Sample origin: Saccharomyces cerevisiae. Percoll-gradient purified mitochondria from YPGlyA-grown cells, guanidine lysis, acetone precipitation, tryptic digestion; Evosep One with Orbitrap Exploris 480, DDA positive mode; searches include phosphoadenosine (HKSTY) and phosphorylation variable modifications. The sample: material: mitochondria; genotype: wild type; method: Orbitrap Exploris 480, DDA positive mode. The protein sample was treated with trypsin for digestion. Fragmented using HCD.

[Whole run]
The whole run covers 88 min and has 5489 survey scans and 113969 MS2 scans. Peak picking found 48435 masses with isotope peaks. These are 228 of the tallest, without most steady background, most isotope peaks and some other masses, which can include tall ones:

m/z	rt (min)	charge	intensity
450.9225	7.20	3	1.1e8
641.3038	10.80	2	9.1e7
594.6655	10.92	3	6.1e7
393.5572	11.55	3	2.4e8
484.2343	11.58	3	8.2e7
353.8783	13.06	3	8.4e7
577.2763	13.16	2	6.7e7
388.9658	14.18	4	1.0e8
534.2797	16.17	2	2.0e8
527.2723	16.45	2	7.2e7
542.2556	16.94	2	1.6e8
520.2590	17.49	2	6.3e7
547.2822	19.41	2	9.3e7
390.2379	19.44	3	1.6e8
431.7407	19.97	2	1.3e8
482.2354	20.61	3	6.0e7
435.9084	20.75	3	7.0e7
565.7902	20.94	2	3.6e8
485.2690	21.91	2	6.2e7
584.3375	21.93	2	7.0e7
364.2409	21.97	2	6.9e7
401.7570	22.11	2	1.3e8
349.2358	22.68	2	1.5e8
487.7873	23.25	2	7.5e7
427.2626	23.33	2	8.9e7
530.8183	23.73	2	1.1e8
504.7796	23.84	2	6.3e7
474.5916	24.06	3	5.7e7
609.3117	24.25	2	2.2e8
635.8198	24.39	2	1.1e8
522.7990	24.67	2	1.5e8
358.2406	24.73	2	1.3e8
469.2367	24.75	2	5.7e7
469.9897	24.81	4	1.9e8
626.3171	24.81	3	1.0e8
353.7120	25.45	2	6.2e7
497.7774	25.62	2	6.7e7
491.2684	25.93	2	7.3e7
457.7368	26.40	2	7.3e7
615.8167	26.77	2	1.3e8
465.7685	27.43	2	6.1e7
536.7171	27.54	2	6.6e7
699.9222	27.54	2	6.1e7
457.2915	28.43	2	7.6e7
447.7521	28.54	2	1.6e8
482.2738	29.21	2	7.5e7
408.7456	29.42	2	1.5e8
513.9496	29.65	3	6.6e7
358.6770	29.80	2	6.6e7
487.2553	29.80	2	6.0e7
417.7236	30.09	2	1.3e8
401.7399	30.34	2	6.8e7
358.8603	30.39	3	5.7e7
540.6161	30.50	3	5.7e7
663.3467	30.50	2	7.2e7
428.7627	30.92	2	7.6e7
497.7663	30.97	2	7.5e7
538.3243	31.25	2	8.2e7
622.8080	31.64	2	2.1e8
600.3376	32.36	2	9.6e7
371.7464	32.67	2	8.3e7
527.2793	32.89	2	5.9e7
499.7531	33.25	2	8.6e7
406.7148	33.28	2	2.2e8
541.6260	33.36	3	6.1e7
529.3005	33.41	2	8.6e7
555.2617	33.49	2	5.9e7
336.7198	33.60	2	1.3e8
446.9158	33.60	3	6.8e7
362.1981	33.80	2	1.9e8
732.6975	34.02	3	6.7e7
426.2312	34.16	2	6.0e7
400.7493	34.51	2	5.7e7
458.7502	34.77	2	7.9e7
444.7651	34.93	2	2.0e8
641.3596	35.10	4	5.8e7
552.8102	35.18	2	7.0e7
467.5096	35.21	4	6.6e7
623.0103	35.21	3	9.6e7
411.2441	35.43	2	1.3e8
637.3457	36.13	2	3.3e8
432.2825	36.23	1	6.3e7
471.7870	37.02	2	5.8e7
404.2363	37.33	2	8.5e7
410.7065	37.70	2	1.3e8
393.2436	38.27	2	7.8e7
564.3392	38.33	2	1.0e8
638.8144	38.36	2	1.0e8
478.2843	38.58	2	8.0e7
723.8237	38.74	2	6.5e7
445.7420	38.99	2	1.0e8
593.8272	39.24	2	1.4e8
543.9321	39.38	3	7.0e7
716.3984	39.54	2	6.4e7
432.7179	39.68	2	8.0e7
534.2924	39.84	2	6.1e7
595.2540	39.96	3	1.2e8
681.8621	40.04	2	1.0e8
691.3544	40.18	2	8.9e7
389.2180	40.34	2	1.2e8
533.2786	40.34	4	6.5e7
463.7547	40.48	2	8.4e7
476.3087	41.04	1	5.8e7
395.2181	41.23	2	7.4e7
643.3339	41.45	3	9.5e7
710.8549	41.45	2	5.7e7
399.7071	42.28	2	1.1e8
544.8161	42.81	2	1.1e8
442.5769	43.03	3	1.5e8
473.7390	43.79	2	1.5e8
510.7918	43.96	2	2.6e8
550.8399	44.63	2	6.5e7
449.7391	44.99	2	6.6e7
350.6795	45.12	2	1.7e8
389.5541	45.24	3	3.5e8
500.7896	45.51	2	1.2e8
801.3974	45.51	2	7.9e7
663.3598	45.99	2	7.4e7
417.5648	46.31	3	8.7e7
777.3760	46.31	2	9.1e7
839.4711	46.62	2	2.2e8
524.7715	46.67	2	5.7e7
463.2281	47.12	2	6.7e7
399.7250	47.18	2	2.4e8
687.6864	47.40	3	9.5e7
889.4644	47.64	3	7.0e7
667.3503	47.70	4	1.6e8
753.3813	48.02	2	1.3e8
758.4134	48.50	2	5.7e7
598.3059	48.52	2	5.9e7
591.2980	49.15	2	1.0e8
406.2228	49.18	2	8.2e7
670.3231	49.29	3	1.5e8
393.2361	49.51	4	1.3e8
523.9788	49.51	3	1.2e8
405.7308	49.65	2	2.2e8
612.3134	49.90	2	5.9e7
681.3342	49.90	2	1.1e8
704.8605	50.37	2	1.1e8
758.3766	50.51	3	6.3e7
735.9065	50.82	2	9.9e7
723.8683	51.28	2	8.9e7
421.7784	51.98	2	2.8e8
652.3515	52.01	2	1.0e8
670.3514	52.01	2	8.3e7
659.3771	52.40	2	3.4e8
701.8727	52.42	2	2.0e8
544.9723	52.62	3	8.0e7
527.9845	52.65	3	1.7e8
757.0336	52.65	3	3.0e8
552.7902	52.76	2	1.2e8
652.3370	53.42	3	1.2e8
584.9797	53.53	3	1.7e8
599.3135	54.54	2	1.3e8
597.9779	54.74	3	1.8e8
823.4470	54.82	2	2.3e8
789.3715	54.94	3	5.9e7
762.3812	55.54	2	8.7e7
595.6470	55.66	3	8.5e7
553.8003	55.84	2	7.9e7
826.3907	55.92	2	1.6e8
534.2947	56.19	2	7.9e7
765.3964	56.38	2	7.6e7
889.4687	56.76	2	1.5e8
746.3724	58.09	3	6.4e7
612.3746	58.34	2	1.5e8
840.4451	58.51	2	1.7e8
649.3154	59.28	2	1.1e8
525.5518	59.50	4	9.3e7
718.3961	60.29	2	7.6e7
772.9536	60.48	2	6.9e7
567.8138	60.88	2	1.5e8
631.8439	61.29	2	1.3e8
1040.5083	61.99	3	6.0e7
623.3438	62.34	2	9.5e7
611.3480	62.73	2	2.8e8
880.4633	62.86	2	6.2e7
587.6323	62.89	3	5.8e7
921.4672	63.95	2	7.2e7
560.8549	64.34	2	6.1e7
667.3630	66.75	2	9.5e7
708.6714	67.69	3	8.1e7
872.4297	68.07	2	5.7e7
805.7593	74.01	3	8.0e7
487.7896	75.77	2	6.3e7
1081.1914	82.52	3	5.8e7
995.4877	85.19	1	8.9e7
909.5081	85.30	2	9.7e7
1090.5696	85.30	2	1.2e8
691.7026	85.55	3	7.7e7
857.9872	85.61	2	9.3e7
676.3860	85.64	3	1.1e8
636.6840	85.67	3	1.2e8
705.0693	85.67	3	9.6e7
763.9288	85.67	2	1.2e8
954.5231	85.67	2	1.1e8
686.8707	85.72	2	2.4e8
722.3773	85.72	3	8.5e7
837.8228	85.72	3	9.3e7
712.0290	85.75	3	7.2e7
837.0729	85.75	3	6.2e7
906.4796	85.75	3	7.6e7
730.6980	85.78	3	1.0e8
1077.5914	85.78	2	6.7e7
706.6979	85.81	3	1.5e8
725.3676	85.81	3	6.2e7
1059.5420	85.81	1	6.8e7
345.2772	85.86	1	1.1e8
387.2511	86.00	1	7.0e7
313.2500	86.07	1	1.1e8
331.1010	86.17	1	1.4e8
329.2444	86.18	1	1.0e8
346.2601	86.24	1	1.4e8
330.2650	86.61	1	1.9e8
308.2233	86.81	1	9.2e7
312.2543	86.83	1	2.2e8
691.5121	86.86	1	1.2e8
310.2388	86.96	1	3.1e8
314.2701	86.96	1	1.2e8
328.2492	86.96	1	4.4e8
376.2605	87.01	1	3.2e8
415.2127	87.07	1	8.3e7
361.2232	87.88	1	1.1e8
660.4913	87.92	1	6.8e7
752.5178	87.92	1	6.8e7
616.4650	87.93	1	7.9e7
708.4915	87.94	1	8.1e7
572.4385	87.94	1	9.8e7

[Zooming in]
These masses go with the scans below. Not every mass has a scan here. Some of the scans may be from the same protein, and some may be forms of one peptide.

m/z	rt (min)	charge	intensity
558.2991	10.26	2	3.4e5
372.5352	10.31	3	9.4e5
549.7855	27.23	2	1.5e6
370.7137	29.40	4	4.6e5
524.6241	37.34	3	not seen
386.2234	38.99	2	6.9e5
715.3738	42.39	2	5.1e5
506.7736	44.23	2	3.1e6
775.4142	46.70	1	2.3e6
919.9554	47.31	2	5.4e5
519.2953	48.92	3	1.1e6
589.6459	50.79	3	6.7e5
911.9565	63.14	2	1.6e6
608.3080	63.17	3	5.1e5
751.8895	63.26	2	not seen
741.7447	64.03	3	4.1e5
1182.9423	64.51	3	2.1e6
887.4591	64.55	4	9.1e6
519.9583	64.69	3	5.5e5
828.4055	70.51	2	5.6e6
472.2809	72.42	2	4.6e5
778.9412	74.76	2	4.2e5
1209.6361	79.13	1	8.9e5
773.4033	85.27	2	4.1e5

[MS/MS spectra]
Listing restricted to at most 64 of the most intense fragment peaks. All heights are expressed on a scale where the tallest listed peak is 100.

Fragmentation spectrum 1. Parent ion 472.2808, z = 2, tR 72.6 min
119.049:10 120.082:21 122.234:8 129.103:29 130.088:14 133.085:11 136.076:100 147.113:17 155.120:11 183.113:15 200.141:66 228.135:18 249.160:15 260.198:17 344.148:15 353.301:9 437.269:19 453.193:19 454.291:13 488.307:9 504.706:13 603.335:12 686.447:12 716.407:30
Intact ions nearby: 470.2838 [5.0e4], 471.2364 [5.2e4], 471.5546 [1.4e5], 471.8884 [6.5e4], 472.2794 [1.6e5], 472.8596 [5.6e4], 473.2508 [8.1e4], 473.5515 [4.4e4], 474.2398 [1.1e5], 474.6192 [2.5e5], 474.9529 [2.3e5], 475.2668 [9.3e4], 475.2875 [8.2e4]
Proposed sequence: NLIDDILK (99%)
Fragment assignments: 129.103 -> y1-H2O | 130.088 -> y1-NH3 | 147.113 -> y1 | 200.141 -> a2 | 228.135 -> b2 | 260.198 -> y2 | 344.148 -> internal IDD | 488.307 -> y4 | 603.335 -> y5

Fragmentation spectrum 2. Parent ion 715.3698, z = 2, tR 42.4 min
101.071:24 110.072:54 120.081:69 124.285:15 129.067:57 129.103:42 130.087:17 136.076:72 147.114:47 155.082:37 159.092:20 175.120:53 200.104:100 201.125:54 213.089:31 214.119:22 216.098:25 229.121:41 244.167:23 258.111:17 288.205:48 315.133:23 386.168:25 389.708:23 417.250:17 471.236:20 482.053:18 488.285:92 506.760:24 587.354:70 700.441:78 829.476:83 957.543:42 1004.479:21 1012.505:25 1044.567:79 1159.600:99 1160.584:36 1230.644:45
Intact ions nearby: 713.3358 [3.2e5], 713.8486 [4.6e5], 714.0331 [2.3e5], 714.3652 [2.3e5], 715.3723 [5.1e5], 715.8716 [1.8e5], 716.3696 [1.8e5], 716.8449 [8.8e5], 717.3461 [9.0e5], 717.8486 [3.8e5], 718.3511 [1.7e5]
Proposed sequence: AGAADSQELVAEIR (99%)
Fragment assignments: 101.071 -> a2 | 129.067 -> b2 | 175.120 -> y1 | 200.104 -> b3 | 216.098 -> internal SQ | 258.111 -> internal QE | 288.205 -> y2 | 315.133 -> internal GAAD | 386.168 -> b5 | 417.250 -> y3 | 488.285 -> y4 | 587.354 -> y5 | 700.441 -> y6 | 829.476 -> y7 | 957.543 -> y8 | 1044.567 -> y9 | 1159.600 -> y10 | 1230.644 -> y11

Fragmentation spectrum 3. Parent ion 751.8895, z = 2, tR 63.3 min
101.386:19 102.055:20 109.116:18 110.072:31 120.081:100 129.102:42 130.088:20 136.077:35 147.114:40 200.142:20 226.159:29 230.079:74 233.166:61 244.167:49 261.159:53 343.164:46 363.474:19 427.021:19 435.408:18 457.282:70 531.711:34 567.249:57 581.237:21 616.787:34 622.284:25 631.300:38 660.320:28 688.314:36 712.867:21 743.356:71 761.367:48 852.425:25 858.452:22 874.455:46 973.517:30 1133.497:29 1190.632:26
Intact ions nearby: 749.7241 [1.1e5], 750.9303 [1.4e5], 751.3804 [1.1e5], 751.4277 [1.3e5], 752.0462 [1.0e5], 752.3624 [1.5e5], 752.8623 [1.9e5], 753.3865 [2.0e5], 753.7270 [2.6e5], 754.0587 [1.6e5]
Proposed sequence: DNLWVITGPNMGGK at M+1 (90%)
Fragment assignments: 129.102 -> y1-H2O | 130.088 -> y1-NH3 | 147.114 -> y1 | 230.079 -> b2 | 261.159 -> y3 | 343.164 -> b3 | 660.320 -> y7 | 743.356 -> y8-H2O | 761.367 -> y8 | 874.455 -> y9 | 973.517 -> y10

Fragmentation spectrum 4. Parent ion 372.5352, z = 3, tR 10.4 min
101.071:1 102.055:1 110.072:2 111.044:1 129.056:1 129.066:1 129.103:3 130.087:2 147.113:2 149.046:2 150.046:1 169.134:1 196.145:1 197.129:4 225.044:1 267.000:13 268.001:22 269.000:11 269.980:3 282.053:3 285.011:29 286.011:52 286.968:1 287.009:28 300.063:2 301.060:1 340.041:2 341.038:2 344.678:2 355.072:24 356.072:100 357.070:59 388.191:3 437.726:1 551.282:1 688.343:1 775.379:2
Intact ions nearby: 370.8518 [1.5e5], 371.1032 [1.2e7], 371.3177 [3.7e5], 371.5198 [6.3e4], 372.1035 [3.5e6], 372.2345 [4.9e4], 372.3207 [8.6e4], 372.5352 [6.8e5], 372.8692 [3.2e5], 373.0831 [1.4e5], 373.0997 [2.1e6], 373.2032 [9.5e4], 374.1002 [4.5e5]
Proposed sequence: QIVSHQFEK (90%)
Fragment assignments: 101.071 -> a1 | 102.055 -> Imm-E | 110.072 -> Imm-H | 129.103 -> y1-H2O | 130.087 -> y1-NH3 | 147.113 -> y1 | 344.678 -> y5++ | 388.191 -> y6++ | 437.726 -> y7++ | 551.282 -> y4 | 688.343 -> y5 | 775.379 -> y6

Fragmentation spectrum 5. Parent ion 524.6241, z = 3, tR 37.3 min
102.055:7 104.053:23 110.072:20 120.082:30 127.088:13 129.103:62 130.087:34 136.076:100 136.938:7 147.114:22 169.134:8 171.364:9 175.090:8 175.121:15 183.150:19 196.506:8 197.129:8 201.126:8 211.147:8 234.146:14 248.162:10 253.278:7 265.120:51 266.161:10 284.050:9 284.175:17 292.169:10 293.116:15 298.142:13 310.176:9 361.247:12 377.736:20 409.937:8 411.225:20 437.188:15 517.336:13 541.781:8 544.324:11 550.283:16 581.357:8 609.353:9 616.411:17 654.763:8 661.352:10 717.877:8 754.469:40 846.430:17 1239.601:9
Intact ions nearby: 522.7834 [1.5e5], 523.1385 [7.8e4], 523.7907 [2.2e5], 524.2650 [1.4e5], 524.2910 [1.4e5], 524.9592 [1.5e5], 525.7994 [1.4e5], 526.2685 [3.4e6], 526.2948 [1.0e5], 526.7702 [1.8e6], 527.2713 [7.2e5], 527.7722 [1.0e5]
Proposed sequence: KYPLSM(+15.99)GYVGVITK (90%)
Fragment assignments: 104.053 -> Imm-M | 129.103 -> y1-H2O | 130.087 -> y1-NH3 | 136.076 -> Imm-Y | 147.114 -> y1 | 248.162 -> y2 | 292.169 -> b2 | 361.247 -> y3 | 517.336 -> y5 | 616.411 -> y6

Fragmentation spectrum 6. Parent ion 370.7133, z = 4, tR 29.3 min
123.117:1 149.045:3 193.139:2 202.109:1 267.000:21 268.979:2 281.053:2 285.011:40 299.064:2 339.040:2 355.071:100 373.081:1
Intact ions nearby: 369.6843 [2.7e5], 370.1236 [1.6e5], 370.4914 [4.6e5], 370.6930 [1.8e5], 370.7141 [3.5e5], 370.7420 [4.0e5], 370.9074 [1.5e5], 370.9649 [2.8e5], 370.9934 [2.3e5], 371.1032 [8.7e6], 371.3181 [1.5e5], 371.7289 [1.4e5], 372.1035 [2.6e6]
Proposed sequence: QHSINLIKEELR (60%)
Fragment assignments: no assignments

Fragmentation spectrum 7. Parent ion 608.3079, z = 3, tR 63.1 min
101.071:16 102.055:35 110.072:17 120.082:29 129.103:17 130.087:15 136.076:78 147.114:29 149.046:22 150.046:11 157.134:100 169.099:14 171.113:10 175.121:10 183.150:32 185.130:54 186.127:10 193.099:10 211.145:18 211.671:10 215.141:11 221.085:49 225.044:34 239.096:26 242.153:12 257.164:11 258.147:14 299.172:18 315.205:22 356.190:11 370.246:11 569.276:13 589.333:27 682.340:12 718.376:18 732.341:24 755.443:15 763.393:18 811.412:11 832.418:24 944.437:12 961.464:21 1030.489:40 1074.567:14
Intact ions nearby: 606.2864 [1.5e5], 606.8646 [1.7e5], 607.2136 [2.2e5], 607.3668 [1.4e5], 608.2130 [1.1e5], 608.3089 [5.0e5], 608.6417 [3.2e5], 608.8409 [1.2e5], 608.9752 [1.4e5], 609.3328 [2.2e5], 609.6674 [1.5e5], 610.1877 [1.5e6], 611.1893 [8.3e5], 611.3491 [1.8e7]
Proposed sequence: LANVMGYLENESNLQK (90%)
Fragment assignments: 101.071 -> Imm-Q | 102.055 -> Imm-E | 129.103 -> y1-H2O | 130.087 -> y1-NH3 | 136.076 -> Imm-Y | 147.114 -> y1 | 157.134 -> a2 | 185.130 -> b2 | 242.153 -> internal LQ | 257.164 -> y2-H2O | 258.147 -> y2-NH3 | 299.172 -> b3 | 370.246 -> y3-H2O | 569.276 -> b6-NH3 | 589.333 -> y5 | 718.376 -> y6 | 732.341 -> b7-NH3 | 832.418 -> y7 | 944.437 -> y8-NH3 | 961.464 -> y8

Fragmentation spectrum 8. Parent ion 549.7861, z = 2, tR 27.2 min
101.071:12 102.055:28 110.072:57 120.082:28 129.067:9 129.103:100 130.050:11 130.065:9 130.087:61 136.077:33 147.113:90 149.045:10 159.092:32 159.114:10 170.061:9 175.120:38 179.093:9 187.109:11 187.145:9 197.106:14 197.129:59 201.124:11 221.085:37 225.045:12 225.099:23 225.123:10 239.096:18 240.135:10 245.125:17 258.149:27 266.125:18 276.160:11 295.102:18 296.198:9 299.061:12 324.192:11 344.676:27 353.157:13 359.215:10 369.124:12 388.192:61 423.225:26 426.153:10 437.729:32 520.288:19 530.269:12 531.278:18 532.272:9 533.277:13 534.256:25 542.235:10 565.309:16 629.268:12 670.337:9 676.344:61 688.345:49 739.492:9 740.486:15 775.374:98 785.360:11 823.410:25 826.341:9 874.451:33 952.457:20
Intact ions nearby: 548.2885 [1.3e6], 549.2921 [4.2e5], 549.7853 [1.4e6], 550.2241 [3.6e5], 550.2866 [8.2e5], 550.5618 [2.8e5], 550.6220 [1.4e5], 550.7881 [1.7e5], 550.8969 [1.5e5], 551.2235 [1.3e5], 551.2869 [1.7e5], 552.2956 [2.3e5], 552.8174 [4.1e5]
Relative to scan 4, the neutral mass is about 17.03 Da lighter. Recurring here: that scan's y1, y5, y5++, y6, y6++ and y7++.
Proposed sequence: (-17.03)-QIVSHQFEK (99%)
Fragment assignments: 101.071 -> Imm-Q | 102.055 -> Imm-E | 110.072 -> Imm-H | 120.082 -> Imm-F | 129.103 -> y1-H2O | 130.087 -> y1-NH3 | 147.113 -> y1 | 159.114 -> internal VS-CO | 187.109 -> internal VS | 197.129 -> a2 | 225.099 -> internal SH | 225.123 -> b2 | 258.149 -> y2-H2O | 266.125 -> internal HQ | 276.160 -> y2 | 296.198 -> a3 | 324.192 -> b3 | 344.676 -> y5++ | 353.157 -> internal SHQ | 388.192 -> y6++ | 423.225 -> y3 | 437.729 -> y7++ | 530.269 -> b5-H2O | 533.277 -> y4-H2O | 534.256 -> y4-NH3 | 542.235 -> internal HQFE | 670.337 -> y5-H2O | 676.344 -> b6 | 688.345 -> y5 | 775.374 -> y6 | 823.410 -> b7 | 874.451 -> y7 | 952.457 -> b8

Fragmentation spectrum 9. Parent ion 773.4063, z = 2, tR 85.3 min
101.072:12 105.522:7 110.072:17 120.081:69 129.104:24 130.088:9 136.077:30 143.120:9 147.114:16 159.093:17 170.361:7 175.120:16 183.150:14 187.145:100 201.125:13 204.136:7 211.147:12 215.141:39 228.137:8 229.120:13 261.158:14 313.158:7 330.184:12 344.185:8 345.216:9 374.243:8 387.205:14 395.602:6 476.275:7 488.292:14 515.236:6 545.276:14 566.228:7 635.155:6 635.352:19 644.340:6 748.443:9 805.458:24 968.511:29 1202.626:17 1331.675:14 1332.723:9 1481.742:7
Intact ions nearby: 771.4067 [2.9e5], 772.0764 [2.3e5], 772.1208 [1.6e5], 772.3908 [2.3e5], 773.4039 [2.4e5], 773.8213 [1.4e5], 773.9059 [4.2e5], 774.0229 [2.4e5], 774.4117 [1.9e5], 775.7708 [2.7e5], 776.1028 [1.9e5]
Proposed sequence: TIESFYGLFNLGGK (99%)
Fragment assignments: 120.081 -> Imm-F | 129.104 -> y1-H2O | 130.088 -> y1-NH3 | 136.077 -> Imm-Y | 147.114 -> y1 | 187.145 -> a2 | 204.136 -> y2 | 215.141 -> b2 | 228.137 -> internal NL | 261.158 -> y3 | 344.185 -> b3 | 374.243 -> y4 | 488.292 -> y5 | 635.352 -> y6 | 748.443 -> y7 | 805.458 -> y8 | 1202.626 -> y11 | 1331.675 -> y12

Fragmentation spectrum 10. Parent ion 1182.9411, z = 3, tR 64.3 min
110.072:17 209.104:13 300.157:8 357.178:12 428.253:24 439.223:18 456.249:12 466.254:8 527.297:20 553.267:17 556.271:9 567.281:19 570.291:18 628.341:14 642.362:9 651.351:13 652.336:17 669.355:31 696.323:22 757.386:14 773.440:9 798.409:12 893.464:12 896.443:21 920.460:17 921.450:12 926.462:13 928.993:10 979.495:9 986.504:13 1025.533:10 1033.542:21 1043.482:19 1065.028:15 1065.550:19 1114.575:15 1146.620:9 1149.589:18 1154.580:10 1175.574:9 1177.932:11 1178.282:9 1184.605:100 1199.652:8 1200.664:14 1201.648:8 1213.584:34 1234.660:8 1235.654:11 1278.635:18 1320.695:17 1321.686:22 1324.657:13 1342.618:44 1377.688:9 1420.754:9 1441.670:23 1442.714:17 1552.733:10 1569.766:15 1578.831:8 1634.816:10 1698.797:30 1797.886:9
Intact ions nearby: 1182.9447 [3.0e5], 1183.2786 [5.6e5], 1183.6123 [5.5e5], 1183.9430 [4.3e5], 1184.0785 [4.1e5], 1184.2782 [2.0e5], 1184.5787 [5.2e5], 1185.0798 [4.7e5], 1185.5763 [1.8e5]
Proposed sequence: HATRPPLPTLDTPSWNANSAVSSIIYETPAPSR (90%)
Fragment assignments: 110.072 -> Imm-H | 209.104 -> b2 | 466.254 -> b4 | 527.297 -> y5 | 628.341 -> y6 | 652.336 -> y12-NH3++ | 757.386 -> y7 | 773.440 -> b7 | 920.460 -> y8 | 1033.542 -> y9 | 1146.620 -> y10 | 1199.652 -> b11 | 1320.695 -> y12 | 1634.816 -> b31-NH3++

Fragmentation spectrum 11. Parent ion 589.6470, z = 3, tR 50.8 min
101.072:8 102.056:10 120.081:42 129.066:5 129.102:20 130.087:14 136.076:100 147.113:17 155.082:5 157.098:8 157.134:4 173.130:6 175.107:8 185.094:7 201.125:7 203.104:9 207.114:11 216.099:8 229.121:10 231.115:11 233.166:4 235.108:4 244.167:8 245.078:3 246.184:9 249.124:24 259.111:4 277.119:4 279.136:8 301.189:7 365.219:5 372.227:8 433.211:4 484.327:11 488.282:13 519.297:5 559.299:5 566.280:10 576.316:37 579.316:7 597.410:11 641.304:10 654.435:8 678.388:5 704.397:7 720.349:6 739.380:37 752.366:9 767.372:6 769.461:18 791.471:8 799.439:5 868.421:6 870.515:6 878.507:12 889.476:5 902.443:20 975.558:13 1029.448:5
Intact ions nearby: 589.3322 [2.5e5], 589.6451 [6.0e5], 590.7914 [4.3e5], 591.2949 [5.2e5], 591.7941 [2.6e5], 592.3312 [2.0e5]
Proposed sequence: RLTLLGDEQVEM(+15.99)FAK at M+1 (99%)
Fragment assignments: 101.072 -> Imm-Q | 102.056 -> Imm-E | 120.081 -> Imm-F | 129.102 -> y1-H2O | 130.087 -> y1-NH3 | 147.113 -> y1 | 201.125 -> y2-NH3 | 365.219 -> y3 | 484.327 -> b4 | 597.410 -> b5 | 641.304 -> y5 | 654.435 -> b6 | 769.461 -> b7 | 868.421 -> y7

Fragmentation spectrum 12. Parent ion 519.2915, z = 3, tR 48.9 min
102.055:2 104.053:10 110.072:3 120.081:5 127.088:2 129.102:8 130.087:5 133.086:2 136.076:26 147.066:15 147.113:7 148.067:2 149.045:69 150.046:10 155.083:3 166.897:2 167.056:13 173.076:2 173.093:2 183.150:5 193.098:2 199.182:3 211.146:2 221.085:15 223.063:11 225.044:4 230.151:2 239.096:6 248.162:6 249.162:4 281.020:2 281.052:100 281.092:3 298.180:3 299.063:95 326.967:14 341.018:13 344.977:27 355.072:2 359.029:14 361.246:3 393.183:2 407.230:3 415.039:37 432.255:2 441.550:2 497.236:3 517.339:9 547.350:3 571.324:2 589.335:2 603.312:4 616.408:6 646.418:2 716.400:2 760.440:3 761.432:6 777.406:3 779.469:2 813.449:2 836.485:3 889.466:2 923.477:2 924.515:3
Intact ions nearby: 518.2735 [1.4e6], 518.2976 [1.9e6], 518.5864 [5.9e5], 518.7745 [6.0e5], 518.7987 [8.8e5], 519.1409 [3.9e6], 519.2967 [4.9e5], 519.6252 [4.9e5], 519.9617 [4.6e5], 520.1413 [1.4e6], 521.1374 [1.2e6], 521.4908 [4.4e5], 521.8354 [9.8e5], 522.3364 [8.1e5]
Compared with scan 5, this peptide measures about 16.00 Da lighter. The peaks in common include scan 5's y1, y2, y3, y5 and y6.
Proposed sequence: KYPLSMGYVGVITK (90%)
Fragment assignments: 104.053 -> Imm-M | 129.102 -> y1-H2O | 130.087 -> y1-NH3 | 136.076 -> Imm-Y | 147.113 -> y1 | 230.151 -> y2-H2O | 248.162 -> y2 | 361.246 -> y3 | 517.339 -> y5 | 571.324 -> b5-H2O | 589.335 -> b5 | 616.408 -> y6 | 777.406 -> b7 | 779.469 -> y7 | 836.485 -> y8

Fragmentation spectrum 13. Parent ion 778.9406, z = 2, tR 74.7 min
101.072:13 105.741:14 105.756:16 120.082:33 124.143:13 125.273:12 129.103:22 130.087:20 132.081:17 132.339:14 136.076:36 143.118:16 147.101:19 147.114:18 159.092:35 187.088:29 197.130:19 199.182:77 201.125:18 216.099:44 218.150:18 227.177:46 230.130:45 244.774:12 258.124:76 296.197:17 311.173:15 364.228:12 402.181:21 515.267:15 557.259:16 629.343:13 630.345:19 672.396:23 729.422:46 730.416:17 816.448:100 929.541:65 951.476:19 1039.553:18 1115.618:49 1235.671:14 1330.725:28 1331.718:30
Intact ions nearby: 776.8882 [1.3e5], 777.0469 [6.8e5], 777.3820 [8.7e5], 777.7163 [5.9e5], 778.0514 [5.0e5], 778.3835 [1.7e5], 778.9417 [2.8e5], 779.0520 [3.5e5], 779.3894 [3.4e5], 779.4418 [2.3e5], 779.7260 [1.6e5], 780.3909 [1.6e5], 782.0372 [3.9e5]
Proposed sequence: LLSQWLSGPSLDLK (99%)
Fragment assignments: 101.072 -> Imm-Q | 129.103 -> y1-H2O | 130.087 -> y1-NH3 | 147.114 -> y1 | 159.092 -> Imm-W | 199.182 -> a2 | 201.125 -> internal LS | 216.099 -> internal SQ | 227.177 -> b2 | 296.197 -> b3-H2O | 402.181 -> internal SQW | 515.267 -> internal LSQW | 672.396 -> y6 | 729.422 -> y7 | 816.448 -> y8 | 929.541 -> y9 | 1115.618 -> y10 | 1330.725 -> y12 | 1331.718 -> y12 M+1

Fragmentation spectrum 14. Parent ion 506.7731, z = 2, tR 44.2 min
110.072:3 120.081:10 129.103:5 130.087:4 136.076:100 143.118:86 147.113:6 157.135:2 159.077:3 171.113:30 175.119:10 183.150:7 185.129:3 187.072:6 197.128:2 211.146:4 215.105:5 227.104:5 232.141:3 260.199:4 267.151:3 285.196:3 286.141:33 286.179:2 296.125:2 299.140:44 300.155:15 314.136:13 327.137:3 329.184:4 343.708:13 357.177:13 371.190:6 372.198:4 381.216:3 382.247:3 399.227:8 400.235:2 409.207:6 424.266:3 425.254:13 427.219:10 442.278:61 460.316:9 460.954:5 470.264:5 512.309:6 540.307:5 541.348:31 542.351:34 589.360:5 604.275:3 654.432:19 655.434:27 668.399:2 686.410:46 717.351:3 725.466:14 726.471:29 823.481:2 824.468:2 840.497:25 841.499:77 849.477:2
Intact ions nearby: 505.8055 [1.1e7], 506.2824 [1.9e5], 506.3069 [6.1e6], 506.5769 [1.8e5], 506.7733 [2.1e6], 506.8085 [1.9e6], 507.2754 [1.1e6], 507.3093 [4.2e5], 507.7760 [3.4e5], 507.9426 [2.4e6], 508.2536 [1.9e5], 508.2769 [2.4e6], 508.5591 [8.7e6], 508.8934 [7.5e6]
Proposed sequence: YYPESLLK (99%)
Fragment assignments: 129.103 -> y1-H2O | 130.087 -> y1-NH3 | 136.076 -> Imm-Y | 147.113 -> y1 | 260.199 -> y2 | 286.179 -> y5-H2O++ | 296.125 -> internal PES-H2O | 299.140 -> a2 | 314.136 -> internal PES | 327.137 -> b2 | 343.708 -> y6++ | 427.219 -> internal PESL | 460.316 -> y4 | 540.307 -> internal PESLL | 589.360 -> y5 | 668.399 -> y6-H2O | 686.410 -> y6 | 849.477 -> y7

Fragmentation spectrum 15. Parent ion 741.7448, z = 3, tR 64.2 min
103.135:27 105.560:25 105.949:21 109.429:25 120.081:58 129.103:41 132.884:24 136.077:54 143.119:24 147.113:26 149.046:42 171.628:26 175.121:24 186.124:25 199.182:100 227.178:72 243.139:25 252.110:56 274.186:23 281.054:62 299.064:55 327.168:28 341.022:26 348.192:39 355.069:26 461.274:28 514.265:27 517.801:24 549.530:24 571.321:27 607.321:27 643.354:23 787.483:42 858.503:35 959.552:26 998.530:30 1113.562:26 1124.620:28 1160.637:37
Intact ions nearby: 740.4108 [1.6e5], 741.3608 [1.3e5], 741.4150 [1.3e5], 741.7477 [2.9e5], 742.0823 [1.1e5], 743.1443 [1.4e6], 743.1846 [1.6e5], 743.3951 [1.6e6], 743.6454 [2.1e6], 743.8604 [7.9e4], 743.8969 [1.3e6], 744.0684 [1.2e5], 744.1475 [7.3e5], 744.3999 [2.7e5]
Proposed sequence: NHELIKDLVSNTAINVLNSK at M+1 (90%)
Fragment assignments: 129.103 -> y1-H2O | 147.113 -> y1 | 252.110 -> b2 | 348.192 -> y3 | 461.274 -> y4 | 607.321 -> b5 | 787.483 -> y7 | 858.503 -> y8 | 959.552 -> y9 | 1160.637 -> y11

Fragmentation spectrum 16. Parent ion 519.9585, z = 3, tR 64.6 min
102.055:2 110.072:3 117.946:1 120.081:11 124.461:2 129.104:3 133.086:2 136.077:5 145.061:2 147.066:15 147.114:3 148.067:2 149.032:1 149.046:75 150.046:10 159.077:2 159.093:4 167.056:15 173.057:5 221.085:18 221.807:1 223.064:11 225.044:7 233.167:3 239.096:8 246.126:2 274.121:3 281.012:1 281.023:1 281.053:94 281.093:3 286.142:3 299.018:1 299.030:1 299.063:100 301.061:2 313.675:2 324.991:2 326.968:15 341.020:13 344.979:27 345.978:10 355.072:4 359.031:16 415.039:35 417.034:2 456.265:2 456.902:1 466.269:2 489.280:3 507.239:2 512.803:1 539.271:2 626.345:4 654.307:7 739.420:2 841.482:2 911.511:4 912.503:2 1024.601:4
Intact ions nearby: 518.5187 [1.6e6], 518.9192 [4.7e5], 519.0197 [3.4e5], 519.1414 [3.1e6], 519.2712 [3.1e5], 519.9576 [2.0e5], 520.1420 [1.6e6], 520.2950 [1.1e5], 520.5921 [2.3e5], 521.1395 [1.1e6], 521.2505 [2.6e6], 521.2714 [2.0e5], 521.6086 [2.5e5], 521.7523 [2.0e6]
Proposed sequence: IFSWLATIHGGSIR (90%)
Fragment assignments: 110.072 -> Imm-H | 120.081 -> Imm-F | 159.093 -> Imm-W | 233.167 -> a2 | 313.675 -> y6++ | 456.265 -> y9++ | 489.280 -> y5 | 512.803 -> y10++ | 626.345 -> y6 | 739.420 -> y7 | 911.511 -> y9 | 1024.601 -> y10

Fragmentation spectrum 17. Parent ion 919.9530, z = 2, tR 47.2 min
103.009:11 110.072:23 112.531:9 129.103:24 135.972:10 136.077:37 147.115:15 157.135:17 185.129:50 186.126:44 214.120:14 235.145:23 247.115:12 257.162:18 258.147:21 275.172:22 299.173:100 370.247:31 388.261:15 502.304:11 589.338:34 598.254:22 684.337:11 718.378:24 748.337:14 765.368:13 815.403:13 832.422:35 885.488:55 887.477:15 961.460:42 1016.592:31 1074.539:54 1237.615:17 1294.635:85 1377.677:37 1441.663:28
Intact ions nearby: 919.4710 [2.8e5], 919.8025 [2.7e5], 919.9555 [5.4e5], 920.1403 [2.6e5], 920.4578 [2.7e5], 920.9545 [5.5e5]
Against scan 7, this peptide measures about 15.99 Da heavier. The peaks in common include that scan's b2, b3, y1, y5, y6, y7 and y8.
Proposed sequence: LANVM(+15.99)GYLENESNLQK (99%)
Fragment assignments: 129.103 -> y1-H2O | 136.077 -> Imm-Y | 147.115 -> y1 | 157.135 -> a2 | 185.129 -> b2 | 186.126 -> internal NV-CO | 214.120 -> internal NV | 247.115 -> internal VM(+15.99) | 257.162 -> y2-H2O | 258.147 -> y2-NH3 | 275.172 -> y2 | 299.173 -> b3 | 370.247 -> y3-H2O | 388.261 -> y3 | 502.304 -> y4 | 589.338 -> y5 | 718.378 -> y6 | 748.337 -> b7-NH3 | 765.368 -> b7 | 815.403 -> y7-NH3 | 832.422 -> y7 | 961.460 -> y8 | 1074.539 -> y9 | 1237.615 -> y10 | 1294.635 -> y11 | 1377.677 -> y12-CH4SO | 1441.663 -> y12

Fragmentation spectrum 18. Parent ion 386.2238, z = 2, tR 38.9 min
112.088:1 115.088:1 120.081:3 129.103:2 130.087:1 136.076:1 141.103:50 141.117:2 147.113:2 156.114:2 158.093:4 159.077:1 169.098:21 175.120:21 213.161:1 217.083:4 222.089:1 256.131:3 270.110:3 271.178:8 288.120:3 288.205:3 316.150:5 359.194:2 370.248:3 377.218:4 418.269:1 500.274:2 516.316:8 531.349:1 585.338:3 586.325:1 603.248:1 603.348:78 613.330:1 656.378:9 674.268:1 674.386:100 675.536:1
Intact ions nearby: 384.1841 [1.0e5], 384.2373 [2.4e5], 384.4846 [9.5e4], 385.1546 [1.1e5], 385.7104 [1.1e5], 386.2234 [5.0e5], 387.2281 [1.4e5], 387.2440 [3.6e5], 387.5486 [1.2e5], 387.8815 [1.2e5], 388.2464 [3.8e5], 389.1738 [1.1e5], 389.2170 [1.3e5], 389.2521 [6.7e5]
Proposed sequence: PASEVLR (99%)
Fragment assignments: 112.088 -> Imm-R-NH3 | 141.103 -> a2 | 158.093 -> y1-NH3 | 159.077 -> internal AS | 169.098 -> b2 | 175.120 -> y1 | 213.161 -> internal VL | 217.083 -> internal SE | 256.131 -> b3 | 270.110 -> internal ASE-H2O | 271.178 -> y2-NH3 | 288.120 -> internal ASE | 288.205 -> y2 | 316.150 -> internal SEV | 370.248 -> y3-NH3 | 377.218 -> precursor-H2O++ | 516.316 -> y4 | 585.338 -> y5-H2O | 586.325 -> y5-NH3 | 603.348 -> y5 | 656.378 -> y6-H2O | 674.386 -> y6

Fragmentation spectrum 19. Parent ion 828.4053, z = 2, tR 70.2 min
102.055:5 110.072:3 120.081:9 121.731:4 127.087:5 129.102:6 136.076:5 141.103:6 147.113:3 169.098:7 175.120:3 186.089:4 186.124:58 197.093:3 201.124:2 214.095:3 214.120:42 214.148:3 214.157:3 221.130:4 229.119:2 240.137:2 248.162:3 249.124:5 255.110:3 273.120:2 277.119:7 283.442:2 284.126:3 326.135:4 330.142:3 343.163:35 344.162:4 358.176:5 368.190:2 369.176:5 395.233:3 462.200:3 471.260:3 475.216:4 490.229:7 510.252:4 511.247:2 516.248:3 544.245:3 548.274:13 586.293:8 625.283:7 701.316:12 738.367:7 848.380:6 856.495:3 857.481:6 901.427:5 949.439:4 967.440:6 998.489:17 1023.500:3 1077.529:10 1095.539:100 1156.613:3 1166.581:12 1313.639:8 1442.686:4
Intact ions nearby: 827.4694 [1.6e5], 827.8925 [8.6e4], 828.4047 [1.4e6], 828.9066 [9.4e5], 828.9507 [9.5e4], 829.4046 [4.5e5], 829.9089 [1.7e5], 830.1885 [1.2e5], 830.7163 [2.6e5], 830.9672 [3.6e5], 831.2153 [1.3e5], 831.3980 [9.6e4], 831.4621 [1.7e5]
Proposed sequence: NVEFAPPYLDDFTK (99%)
Fragment assignments: 102.055 -> Imm-E | 120.081 -> Imm-F | 129.102 -> y1-H2O | 136.076 -> Imm-Y | 141.103 -> internal AP-CO | 147.113 -> y1 | 169.098 -> internal AP | 186.124 -> a2 | 197.093 -> b2-NH3 | 201.124 -> internal VE-CO | 214.120 -> b2 | 221.130 -> internal FT-CO | 229.119 -> internal VE | 248.162 -> y2 | 249.124 -> internal FT | 277.119 -> internal EF | 326.135 -> b3-NH3 | 343.163 -> b3 | 358.176 -> internal PPY | 395.233 -> y3 | 471.260 -> internal PPYL | 490.229 -> b4 | 510.252 -> y4 | 544.245 -> b5-NH3 | 548.274 -> y9++ | 625.283 -> y5 | 701.316 -> internal PPYLDD | 738.367 -> y6 | 901.427 -> y7 | 998.489 -> y8 | 1077.529 -> y9-H2O | 1095.539 -> y9 | 1166.581 -> y10 | 1313.639 -> y11 | 1442.686 -> y12

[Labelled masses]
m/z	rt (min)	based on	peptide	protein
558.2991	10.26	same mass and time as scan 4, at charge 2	QIVSHQFEK	MGM1
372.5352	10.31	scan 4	QIVSHQFEK	MGM1
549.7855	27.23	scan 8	(-17.03)-QIVSHQFEK	MGM1
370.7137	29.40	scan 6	QHSINLIKEELR (uncertain)	MGM1, if the peptide is right
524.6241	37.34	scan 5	KYPLSM(+15.99)GYVGVITK	MGM1
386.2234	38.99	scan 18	PASEVLR	ILV6
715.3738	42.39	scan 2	AGAADSQELVAEIR	ILV6
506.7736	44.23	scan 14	YYPESLLK	MRPS5
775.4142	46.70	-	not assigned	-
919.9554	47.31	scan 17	LANVM(+15.99)GYLENESNLQK	MGM1
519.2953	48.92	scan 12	KYPLSMGYVGVITK	MGM1
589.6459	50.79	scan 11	RLTLLGDEQVEM(+15.99)FAK at M+1	MGM1
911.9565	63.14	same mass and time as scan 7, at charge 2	LANVMGYLENESNLQK	MGM1
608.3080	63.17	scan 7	LANVMGYLENESNLQK	MGM1
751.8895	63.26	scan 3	DNLWVITGPNMGGK at M+1	MSH1
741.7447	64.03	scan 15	NHELIKDLVSNTAINVLNSK at M+1	MGM1
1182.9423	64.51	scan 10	HATRPPLPTLDTPSWNANSAVSSIIYETPAPSR	ILV6
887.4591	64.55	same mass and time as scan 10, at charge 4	HATRPPLPTLDTPSWNANSAVSSIIYETPAPSR	ILV6
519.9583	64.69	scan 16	IFSWLATIHGGSIR	COX1
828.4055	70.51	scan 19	NVEFAPPYLDDFTK	MRPS5
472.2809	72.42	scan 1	NLIDDILK	MSH1
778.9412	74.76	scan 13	LLSQWLSGPSLDLK	MSH1
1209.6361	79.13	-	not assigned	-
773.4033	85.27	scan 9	TIESFYGLFNLGGK	MSH1

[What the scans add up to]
- Scans 1, 3, 9 and 13: 4 peptides of DNA mismatch repair protein MSH1, mitochondrial (MSH1, P25846). These scans cover residues 298-311, 403-416, 509-516 and 764-777 of its 959 residues.
- Scans 2, 10 and 18: 3 peptides of Acetolactate synthase small subunit, mitochondrial (ILV6, P25605). These scans cover residues 40-72, 187-200 and 210-216 of its 309 residues.
- Scans 4, 5, 7, 8, 11, 12, 15 and 17: 5 peptides of Dynamin-like GTPase MGM1, mitochondrial (MGM1, P32266). These scans cover residues 403-416, 460-468, 646-665, 725-740 and 825-839 of its 881 residues. Scan 6 may belong here too.
- Scans 14 and 19: 2 peptides of Small ribosomal subunit protein uS5m (MRPS5, P33759). These scans cover residues 24-31 and 51-64 of its 307 residues.